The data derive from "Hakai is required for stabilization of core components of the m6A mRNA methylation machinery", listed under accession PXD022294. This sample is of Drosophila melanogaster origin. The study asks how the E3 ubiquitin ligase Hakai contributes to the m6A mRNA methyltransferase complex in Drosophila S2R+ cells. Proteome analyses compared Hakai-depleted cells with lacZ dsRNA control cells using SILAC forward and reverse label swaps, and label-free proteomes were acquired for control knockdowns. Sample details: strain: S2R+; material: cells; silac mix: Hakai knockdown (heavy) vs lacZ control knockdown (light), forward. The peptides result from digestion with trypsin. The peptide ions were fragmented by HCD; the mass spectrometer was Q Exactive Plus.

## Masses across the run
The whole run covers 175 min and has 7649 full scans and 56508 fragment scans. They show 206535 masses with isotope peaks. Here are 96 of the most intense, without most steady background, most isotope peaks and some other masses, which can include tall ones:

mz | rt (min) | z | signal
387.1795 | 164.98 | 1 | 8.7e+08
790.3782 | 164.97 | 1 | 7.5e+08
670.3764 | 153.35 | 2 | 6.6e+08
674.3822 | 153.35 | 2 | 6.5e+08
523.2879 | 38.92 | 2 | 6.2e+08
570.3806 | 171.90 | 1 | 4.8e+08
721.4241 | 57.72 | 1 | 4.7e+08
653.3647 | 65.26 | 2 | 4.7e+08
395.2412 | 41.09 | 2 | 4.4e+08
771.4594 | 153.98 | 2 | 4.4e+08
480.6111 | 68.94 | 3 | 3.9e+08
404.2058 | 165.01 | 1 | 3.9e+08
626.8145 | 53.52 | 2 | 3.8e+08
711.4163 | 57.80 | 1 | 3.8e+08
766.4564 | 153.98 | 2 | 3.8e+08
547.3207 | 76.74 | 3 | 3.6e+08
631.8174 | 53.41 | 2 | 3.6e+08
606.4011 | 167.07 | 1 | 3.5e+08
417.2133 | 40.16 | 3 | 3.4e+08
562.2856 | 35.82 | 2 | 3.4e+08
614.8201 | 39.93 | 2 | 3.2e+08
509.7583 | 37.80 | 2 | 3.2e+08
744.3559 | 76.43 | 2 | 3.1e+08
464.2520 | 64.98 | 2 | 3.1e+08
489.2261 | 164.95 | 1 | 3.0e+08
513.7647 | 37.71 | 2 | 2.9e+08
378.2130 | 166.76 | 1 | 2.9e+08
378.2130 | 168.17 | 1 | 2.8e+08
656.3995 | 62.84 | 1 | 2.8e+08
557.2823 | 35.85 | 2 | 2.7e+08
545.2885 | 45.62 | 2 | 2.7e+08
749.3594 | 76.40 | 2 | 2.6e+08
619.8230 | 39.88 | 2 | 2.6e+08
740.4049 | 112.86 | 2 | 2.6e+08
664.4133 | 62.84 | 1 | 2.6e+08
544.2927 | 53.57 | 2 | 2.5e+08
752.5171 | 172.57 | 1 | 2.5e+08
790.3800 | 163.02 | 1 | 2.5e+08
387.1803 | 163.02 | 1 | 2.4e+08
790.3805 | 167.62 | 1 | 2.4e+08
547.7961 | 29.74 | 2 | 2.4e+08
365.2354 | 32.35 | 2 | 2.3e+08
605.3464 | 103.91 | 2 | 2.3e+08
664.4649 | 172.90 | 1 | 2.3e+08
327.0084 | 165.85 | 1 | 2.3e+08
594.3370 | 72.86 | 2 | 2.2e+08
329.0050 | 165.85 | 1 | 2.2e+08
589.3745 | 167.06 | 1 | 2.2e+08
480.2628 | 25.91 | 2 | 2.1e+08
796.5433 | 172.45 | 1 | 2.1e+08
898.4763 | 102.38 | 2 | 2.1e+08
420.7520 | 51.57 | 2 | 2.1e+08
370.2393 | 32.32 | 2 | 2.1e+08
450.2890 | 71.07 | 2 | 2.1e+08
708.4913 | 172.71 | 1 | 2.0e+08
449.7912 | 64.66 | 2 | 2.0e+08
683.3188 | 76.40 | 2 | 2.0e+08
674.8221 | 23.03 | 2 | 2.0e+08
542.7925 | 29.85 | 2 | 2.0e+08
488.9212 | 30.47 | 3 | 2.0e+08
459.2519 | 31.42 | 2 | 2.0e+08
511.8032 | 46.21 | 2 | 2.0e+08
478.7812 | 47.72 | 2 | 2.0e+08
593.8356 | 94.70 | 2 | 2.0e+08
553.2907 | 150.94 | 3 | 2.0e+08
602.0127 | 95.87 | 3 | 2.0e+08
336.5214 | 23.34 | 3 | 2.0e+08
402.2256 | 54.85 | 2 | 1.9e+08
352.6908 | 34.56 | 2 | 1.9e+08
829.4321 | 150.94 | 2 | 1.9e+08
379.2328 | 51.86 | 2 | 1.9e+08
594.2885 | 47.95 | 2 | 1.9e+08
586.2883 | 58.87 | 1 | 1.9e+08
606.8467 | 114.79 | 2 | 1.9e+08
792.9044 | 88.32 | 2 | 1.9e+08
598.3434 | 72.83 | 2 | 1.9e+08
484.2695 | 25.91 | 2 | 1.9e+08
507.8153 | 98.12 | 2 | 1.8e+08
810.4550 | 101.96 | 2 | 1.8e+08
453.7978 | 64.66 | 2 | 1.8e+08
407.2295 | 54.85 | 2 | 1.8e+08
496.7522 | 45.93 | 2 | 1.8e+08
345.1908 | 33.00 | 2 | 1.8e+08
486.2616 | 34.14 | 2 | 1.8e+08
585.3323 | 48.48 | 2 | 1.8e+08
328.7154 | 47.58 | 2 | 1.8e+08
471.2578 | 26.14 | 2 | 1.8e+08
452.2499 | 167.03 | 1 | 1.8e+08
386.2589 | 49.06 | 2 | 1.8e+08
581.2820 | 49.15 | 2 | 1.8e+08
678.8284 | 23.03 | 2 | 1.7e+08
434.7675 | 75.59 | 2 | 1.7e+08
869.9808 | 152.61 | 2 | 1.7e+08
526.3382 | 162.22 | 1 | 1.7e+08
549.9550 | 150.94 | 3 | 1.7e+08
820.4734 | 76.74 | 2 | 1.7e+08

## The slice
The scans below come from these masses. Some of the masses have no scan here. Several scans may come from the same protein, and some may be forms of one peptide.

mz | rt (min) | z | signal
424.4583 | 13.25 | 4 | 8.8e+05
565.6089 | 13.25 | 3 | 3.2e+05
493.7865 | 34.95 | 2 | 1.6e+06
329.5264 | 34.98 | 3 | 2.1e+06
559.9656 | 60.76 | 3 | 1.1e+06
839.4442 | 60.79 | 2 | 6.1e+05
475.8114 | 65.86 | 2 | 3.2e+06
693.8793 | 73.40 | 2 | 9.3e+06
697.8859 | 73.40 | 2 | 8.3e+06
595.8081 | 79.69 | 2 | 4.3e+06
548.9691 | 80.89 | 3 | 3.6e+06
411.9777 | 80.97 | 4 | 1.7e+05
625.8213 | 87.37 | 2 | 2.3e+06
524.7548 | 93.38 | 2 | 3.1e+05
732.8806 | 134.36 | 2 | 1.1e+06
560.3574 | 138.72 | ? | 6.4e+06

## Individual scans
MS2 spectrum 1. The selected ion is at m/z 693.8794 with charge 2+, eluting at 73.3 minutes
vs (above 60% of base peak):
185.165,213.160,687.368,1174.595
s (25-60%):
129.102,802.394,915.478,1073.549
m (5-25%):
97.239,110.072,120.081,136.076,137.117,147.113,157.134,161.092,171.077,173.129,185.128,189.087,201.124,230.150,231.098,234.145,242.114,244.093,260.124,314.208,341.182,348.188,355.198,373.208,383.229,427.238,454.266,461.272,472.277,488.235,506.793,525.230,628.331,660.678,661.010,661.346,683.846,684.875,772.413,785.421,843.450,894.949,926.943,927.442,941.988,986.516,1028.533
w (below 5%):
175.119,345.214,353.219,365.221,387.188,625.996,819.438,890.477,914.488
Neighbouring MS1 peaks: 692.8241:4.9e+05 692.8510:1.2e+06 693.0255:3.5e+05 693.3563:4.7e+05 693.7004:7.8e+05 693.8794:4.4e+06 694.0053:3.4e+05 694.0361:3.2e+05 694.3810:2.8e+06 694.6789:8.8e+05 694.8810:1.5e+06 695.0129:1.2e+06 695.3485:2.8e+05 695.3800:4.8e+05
Proposed peptides:
1. IVTSALDPEINSK, probability 99%
Source protein: Uridine kinase (l(2)k01209, Q8MQK4)
Annotated peaks: 129.102 -> y1-H2O; 147.113 -> y1; 157.134 -> int AL-CO; 161.092 -> int TS-CO; 171.077 -> int TS-H2O; 173.129 -> int VT-CO; 185.128 -> int AL; 185.165 -> a2; 189.087 -> int TS; 201.124 -> int VT; 213.160 -> b2; 234.145 -> y2; 242.114 -> int TSA-H2O; 260.124 -> int TSA; 314.208 -> b3; 348.188 -> y3; 373.208 -> int TSAL; 383.229 -> b4-H2O; 387.188 -> int SALD; 454.266 -> b5-H2O; 461.272 -> y4; 472.277 -> b5; 628.331 -> y12-H2O²⁺; 684.875 -> precursor-H2O²⁺; 687.368 -> y6; 802.394 -> y7; 915.478 -> y8; 986.516 -> y9; 1073.549 -> y10; 1174.595 -> y11

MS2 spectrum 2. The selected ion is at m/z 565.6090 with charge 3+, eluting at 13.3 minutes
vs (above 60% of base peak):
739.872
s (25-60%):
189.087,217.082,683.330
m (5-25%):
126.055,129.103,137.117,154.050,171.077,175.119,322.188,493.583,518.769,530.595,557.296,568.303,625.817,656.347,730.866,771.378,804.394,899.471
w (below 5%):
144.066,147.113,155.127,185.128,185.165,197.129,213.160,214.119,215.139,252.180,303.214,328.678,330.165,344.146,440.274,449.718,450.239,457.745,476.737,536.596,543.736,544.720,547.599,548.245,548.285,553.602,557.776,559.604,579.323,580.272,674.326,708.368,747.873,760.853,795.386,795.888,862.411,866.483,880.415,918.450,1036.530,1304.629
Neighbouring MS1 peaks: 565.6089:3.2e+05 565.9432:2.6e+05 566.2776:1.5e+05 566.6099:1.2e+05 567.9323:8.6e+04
Proposed peptides:
1. SEIDDVHKDSEHKR, probability 99%
Source protein: Phosphatidylinositol 3,4,5-trisphosphate 3-phosphatase and dual-specificity protein phosphatase PTEN (Pten, Q7KMQ6)
Annotated peaks: 175.119 -> y1; 189.087 -> a2; 217.082 -> b2; 303.214 -> y2; 328.678 -> y5²⁺; 330.165 -> b3; 344.146 -> int IDD; 440.274 -> y3; 450.239 -> y7²⁺; 493.583 -> y12³⁺; 518.769 -> y8²⁺; 536.596 -> y13³⁺; 559.604 -> precursor-H2O³⁺; 568.303 -> y9²⁺; 625.817 -> y10²⁺; 656.347 -> y5; 674.326 -> y11-H2O²⁺; 683.330 -> y11²⁺; 730.866 -> y12-H2O²⁺; 739.872 -> y12²⁺; 760.853 -> b13²⁺; 771.378 -> y6; 795.386 -> y13-H2O²⁺; 795.888 -> y13-NH3²⁺; 804.394 -> y13²⁺; 899.471 -> y7; 1036.530 -> y8

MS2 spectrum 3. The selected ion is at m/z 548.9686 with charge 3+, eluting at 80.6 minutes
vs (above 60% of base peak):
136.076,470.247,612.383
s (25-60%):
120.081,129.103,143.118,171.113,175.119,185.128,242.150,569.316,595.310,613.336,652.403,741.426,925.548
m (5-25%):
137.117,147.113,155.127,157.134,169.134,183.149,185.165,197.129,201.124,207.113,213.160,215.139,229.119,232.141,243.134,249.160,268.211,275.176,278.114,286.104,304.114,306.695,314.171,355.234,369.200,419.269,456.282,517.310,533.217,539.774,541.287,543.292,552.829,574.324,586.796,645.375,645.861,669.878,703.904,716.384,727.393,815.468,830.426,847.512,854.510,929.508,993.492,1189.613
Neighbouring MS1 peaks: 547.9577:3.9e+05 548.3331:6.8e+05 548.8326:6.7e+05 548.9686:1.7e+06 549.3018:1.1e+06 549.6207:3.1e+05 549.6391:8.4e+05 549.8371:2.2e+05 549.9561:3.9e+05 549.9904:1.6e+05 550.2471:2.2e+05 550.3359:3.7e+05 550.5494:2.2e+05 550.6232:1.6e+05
Proposed peptides:
1. KVEVPVYNFVTHGR, probability 99%
Source protein: Uridine kinase (l(2)k01209, Q8MQK4)
Annotated peaks: 120.081 -> immonium F; 136.076 -> immonium Y; 175.119 -> y1; 232.141 -> y2; 369.200 -> y3; 456.282 -> b4; 470.247 -> y4; 543.292 -> precursor-NH3³⁺; 569.316 -> y5; 586.796 -> y10-NH3²⁺; 595.310 -> y10²⁺; 652.403 -> b6; 716.384 -> y6; 815.468 -> b7; 830.426 -> y7; 929.508 -> b8; 993.492 -> y8; 1189.613 -> y10

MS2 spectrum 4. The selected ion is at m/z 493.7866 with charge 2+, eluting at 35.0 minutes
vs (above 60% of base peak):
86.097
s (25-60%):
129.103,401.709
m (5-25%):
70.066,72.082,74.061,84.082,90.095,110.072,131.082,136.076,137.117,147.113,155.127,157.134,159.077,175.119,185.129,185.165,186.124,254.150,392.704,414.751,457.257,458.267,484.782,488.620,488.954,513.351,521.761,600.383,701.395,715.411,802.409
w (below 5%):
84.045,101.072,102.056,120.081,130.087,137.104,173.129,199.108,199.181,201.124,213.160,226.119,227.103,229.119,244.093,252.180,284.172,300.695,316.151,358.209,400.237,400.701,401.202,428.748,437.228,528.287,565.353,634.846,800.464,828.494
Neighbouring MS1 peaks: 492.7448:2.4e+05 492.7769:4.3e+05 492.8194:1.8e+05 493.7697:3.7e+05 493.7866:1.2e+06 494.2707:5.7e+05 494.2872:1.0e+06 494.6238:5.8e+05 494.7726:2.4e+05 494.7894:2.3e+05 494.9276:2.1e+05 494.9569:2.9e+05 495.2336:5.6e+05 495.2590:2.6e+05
Proposed peptides:
1. ASLDSPLKR, probability 99%
Source protein: Uridine kinase (l(2)k01209, Q8MQK4)
Annotated peaks: 70.066 -> immonium P; 84.082 -> immonium K-NH3; 86.097 -> immonium L/I; 131.082 -> a2; 159.077 -> b2; 175.119 -> y1; 254.150 -> b3-H2O; 300.695 -> y5²⁺; 316.151 -> int SLD; 358.209 -> y6²⁺; 414.751 -> y7²⁺; 458.267 -> y8²⁺; 484.782 -> precursor-H2O²⁺; 513.351 -> y4; 600.383 -> y5; 715.411 -> y6; 828.494 -> y7

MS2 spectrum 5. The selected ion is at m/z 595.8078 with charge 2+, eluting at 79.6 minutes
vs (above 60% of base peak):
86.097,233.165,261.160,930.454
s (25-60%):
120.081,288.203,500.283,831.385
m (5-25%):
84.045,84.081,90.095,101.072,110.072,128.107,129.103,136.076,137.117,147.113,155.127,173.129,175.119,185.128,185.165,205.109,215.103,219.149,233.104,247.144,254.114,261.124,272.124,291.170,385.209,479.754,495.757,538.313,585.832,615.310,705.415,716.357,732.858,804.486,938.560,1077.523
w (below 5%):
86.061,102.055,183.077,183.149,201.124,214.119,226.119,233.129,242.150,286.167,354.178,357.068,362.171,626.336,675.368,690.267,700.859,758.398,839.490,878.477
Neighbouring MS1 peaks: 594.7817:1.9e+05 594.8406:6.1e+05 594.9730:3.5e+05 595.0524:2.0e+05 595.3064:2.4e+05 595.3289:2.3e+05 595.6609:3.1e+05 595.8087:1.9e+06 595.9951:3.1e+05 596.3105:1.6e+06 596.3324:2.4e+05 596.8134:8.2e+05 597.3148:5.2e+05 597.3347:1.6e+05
Proposed peptides:
1. IFVDTDPDIR, probability 99%
Source protein: Uridine kinase (l(2)k01209, Q8MQK4)
Annotated peaks: 86.097 -> immonium L/I; 120.081 -> immonium F; 175.119 -> y1; 215.103 -> int VD; 219.149 -> int FV-CO; 233.165 -> a2; 247.144 -> int FV; 261.160 -> b2; 288.203 -> y2; 362.171 -> int FVD; 500.283 -> y4; 615.310 -> y5; 716.357 -> y6; 831.385 -> y7; 930.454 -> y8; 1077.523 -> y9

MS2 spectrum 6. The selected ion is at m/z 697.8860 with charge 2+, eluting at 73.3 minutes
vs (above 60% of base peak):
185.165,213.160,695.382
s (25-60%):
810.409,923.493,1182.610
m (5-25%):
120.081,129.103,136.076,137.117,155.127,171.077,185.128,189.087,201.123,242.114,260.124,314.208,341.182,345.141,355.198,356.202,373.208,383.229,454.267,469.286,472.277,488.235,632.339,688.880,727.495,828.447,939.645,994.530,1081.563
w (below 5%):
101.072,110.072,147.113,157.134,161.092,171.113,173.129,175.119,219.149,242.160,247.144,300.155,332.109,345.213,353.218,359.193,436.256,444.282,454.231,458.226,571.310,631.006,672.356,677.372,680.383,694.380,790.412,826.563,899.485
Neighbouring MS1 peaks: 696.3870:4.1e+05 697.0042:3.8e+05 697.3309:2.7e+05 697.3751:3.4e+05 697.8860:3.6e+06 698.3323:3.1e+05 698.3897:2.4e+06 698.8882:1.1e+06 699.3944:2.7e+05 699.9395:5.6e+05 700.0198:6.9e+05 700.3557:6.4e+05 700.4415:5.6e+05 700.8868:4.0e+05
Against scan 1, this peptide measures about 8.01 Da heavier. Shared peaks include scan 1's b2, b3 and b5. Shifted by that mass: that scan's y1 to 155.127, y2 to 242.160, y3 to 356.202, y4 to 469.286, y6 to 695.382.
Proposed peptides:
1. IVTSALDPEINSK[+8.0142], probability 99%
Source protein: Uridine kinase (l(2)k01209, Q8MQK4)
Annotated peaks: 137.117 -> y1-H2O; 155.127 -> y1; 157.134 -> int AL-CO; 161.092 -> int TS-CO; 171.077 -> int TS-H2O; 173.129 -> int VT-CO; 185.128 -> int AL; 185.165 -> a2; 189.087 -> int TS; 201.123 -> int VT; 213.160 -> b2; 242.114 -> int TSA-H2O; 242.160 -> y2; 260.124 -> int TSA; 300.155 -> int ALD; 314.208 -> b3; 356.202 -> y3; 359.193 -> int VTSA; 373.208 -> int TSAL; 383.229 -> b4-H2O; 444.282 -> a5; 454.231 -> int PEIN; 454.267 -> b5-H2O; 469.286 -> y4; 472.277 -> b5; 632.339 -> y12-H2O²⁺; 677.372 -> y6-H2O; 688.880 -> precursor-H2O²⁺; 695.382 -> y6; 810.409 -> y7; 923.493 -> y8; 994.530 -> y9; 1081.563 -> y10; 1182.610 -> y11

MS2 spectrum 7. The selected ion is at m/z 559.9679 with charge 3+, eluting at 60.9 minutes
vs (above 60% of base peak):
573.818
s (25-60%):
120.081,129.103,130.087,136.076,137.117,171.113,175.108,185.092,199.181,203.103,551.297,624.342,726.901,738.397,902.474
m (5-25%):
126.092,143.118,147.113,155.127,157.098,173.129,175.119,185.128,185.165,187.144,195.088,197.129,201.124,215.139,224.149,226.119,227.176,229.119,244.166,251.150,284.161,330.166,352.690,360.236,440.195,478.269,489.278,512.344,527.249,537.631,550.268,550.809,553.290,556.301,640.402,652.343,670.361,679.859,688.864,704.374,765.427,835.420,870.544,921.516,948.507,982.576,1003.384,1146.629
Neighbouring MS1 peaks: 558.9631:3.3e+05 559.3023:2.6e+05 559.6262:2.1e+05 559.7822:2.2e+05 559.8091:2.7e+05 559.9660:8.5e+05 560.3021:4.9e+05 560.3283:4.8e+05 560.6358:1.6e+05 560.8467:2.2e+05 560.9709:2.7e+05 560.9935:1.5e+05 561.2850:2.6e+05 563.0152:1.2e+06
Proposed peptides:
1. TTVETPQGVLYEGKR, probability 99%
Source protein: Uridine kinase (l(2)k01209, Q8MQK4)
Annotated peaks: 136.076 -> immonium Y; 175.108 -> a2; 175.119 -> y1; 185.092 -> b2-H2O; 203.103 -> b2; 284.161 -> b3-H2O; 330.166 -> int TVE; 360.236 -> y3; 489.278 -> y4; 573.818 -> y10²⁺; 624.342 -> y11²⁺; 652.343 -> y5; 679.859 -> y12-H2O²⁺; 688.864 -> y12²⁺; 738.397 -> y13²⁺; 765.427 -> y6; 921.516 -> y8; 1146.629 -> y10

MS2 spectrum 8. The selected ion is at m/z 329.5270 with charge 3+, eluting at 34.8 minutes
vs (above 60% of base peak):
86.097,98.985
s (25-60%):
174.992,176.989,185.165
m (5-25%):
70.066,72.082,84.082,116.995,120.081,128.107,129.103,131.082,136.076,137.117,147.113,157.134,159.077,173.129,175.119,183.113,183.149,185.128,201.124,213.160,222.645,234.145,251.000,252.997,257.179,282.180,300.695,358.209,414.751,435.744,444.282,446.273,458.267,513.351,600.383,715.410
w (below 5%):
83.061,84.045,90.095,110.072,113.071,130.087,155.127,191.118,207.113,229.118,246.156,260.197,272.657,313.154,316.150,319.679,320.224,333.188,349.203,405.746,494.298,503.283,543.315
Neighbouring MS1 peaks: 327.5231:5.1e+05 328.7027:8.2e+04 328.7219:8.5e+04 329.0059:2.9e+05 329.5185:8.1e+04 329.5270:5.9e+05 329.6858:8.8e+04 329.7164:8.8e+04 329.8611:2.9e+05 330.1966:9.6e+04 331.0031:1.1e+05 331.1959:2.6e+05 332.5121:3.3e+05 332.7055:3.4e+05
Same neutral mass as scan 4, at another charge and at about the same time. Shared peaks include scan 4's y1, y4, y5, y5²⁺, y6, y6²⁺, y7²⁺ and y8²⁺.
Proposed peptides:
1. ASLDSPLKR, probability 99%
Source protein: Uridine kinase (l(2)k01209, Q8MQK4)
Annotated peaks: 70.066 -> immonium P; 84.082 -> immonium K-NH3; 86.097 -> immonium L/I; 131.082 -> a2; 159.077 -> b2; 175.119 -> y1; 257.179 -> y4²⁺; 300.695 -> y5²⁺; 316.150 -> int SLD; 349.203 -> y6-H2O²⁺; 358.209 -> y6²⁺; 405.746 -> y7-H2O²⁺; 414.751 -> y7²⁺; 458.267 -> y8²⁺; 513.351 -> y4; 600.383 -> y5; 715.410 -> y6

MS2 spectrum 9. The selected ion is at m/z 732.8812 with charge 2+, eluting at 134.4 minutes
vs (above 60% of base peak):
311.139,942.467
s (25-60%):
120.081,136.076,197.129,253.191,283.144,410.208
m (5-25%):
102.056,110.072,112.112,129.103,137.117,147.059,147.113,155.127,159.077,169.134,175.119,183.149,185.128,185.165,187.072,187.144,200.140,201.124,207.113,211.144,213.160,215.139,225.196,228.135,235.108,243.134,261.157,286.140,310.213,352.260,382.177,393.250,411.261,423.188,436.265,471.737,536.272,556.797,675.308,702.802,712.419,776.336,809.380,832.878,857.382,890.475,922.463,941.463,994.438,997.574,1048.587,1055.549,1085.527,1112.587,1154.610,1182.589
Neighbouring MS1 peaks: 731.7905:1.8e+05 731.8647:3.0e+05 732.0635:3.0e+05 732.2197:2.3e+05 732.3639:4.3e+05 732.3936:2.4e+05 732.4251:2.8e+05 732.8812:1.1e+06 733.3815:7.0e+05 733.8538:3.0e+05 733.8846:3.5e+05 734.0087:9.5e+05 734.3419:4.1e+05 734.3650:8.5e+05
Proposed peptides:
1. FYVIPGIGNFGDR[+10.0083], probability 75%
2. another sequence or form, probability 25%
Source protein: Uridine kinase (l(2)k01209, Q8MQK4), if the peptide is right
Annotated peaks: 120.081 -> immonium F; 136.076 -> immonium Y; 185.128 -> y1; 228.135 -> int GIG; 283.144 -> a2; 310.213 -> int VIP; 311.139 -> b2; 410.208 -> b3; 471.737 -> y9²⁺; 675.308 -> y6; 942.467 -> y9; 1055.549 -> y10; 1154.610 -> y11

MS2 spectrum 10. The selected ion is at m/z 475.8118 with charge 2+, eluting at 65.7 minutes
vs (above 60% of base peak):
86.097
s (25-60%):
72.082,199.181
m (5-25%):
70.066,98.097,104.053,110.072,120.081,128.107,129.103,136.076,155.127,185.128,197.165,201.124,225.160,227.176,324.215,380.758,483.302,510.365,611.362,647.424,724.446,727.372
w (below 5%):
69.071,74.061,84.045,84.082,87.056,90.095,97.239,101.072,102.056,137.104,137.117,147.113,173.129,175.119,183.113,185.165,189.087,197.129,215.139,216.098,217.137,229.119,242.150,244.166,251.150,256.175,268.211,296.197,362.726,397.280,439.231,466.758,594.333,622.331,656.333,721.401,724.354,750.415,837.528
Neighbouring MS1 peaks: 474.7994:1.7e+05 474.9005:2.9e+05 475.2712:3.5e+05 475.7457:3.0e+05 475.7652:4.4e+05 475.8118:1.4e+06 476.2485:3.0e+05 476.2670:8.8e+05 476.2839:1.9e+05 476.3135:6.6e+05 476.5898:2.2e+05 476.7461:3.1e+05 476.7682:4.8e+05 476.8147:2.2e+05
Proposed peptides:
1. ILIQTNLK[+8.0142], probability 99%
Source protein: Uridine kinase (l(2)k01209, Q8MQK4)
Annotated peaks: 74.061 -> immonium T; 84.045 -> immonium Q-NH3; 86.097 -> immonium L/I; 87.056 -> immonium N; 101.072 -> immonium Q; 137.117 -> y1-H2O; 155.127 -> y1; 199.181 -> a2; 216.098 -> int TN; 227.176 -> b2; 242.150 -> int IQ; 268.211 -> y2; 362.726 -> y6²⁺; 483.302 -> y4; 594.333 -> y5-NH3; 611.362 -> y5; 724.446 -> y6; 837.528 -> y7

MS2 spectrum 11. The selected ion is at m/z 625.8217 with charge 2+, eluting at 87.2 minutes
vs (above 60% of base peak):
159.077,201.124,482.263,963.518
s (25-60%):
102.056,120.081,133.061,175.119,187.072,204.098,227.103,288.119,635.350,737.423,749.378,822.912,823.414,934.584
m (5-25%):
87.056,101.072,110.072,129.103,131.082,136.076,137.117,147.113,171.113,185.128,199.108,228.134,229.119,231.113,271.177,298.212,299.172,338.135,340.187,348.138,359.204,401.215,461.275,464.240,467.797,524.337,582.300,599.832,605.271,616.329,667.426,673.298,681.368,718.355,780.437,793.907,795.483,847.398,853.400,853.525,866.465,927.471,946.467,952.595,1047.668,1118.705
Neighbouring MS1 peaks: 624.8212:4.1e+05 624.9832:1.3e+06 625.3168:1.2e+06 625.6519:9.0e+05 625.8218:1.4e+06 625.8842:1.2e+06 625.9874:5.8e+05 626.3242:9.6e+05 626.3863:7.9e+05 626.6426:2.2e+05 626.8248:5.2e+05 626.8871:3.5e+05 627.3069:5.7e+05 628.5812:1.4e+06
Proposed peptides:
1. TGEPELYYLR[+10.0083], probability 99%
Source protein: Uridine kinase (l(2)k01209, Q8MQK4)
Annotated peaks: 102.056 -> immonium E; 131.082 -> a2; 136.076 -> immonium Y; 159.077 -> b2; 185.128 -> y1; 288.119 -> b3; 298.212 -> y2; 340.187 -> int PEL; 461.275 -> y3; 482.263 -> y7²⁺; 737.423 -> y5; 866.465 -> y6; 963.518 -> y7

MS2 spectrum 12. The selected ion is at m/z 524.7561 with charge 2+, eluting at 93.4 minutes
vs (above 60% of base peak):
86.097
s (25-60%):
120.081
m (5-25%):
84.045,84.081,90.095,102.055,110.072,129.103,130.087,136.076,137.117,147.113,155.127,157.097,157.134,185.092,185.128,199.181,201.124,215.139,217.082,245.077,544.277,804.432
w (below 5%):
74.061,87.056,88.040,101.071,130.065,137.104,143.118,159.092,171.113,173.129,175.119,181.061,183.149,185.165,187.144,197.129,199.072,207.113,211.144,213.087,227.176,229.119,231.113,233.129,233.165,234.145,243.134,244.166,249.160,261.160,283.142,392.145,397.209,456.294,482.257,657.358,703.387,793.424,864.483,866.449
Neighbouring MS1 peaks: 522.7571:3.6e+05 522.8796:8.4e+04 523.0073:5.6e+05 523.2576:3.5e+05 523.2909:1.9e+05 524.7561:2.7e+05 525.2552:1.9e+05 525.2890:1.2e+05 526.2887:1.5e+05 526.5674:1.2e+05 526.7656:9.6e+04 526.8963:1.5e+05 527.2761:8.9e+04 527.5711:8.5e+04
Proposed peptides:
1. DEFIFYSK, probability 99%
Source protein: Uridine kinase (l(2)k01209, Q8MQK4)
Annotated peaks: 84.045 -> immonium E-H2O; 84.081 -> immonium K-NH3; 86.097 -> immonium L/I; 88.040 -> a1; 102.055 -> immonium E; 120.081 -> immonium F; 129.103 -> y1-H2O; 130.087 -> y1-NH3; 136.076 -> immonium Y; 147.113 -> y1; 217.082 -> a2; 233.165 -> int FI-CO; 234.145 -> y2; 245.077 -> b2; 261.160 -> int FI; 392.145 -> b3; 397.209 -> y3; 544.277 -> y4; 657.358 -> y5; 804.432 -> y6

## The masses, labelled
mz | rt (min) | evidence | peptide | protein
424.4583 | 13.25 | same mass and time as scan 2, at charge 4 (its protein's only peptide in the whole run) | SEIDDVHKDSEHKR | Pten (rests on one peptide)
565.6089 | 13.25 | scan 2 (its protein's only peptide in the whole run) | SEIDDVHKDSEHKR | Pten (rests on one peptide)
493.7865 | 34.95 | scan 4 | ASLDSPLKR | Uridine kinase (Q8MQK4)
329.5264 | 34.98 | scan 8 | ASLDSPLKR | Uridine kinase (Q8MQK4)
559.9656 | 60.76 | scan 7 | TTVETPQGVLYEGKR | Uridine kinase (Q8MQK4)
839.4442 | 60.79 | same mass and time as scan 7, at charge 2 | TTVETPQGVLYEGKR | Uridine kinase (Q8MQK4)
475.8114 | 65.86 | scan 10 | ILIQTNLK[+8.0142] | Uridine kinase (Q8MQK4)
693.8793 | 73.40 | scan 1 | IVTSALDPEINSK | Uridine kinase (Q8MQK4)
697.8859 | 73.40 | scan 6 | IVTSALDPEINSK[+8.0142] | Uridine kinase (Q8MQK4)
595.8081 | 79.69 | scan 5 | IFVDTDPDIR | Uridine kinase (Q8MQK4)
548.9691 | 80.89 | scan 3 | KVEVPVYNFVTHGR | Uridine kinase (Q8MQK4)
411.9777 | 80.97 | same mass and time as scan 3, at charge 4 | KVEVPVYNFVTHGR | Uridine kinase (Q8MQK4)
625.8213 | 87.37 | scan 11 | TGEPELYYLR[+10.0083] | Uridine kinase (Q8MQK4)
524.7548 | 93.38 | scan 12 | DEFIFYSK | Uridine kinase (Q8MQK4)
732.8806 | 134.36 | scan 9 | FYVIPGIGNFGDR[+10.0083] (uncertain) | Uridine kinase (Q8MQK4), if the peptide is right
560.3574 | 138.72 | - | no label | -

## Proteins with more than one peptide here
- Scans 1, 3, 4, 5, 6, 7, 8, 10, 11 and 12: 8 peptides of Uridine kinase (l(2)k01209, Q8MQK4). These scans cover residues 129-137, 265-278, 312-321, 436-443, 462-476, 510-527 and 591-603 of its 626 residues. Scan 9 may belong here too.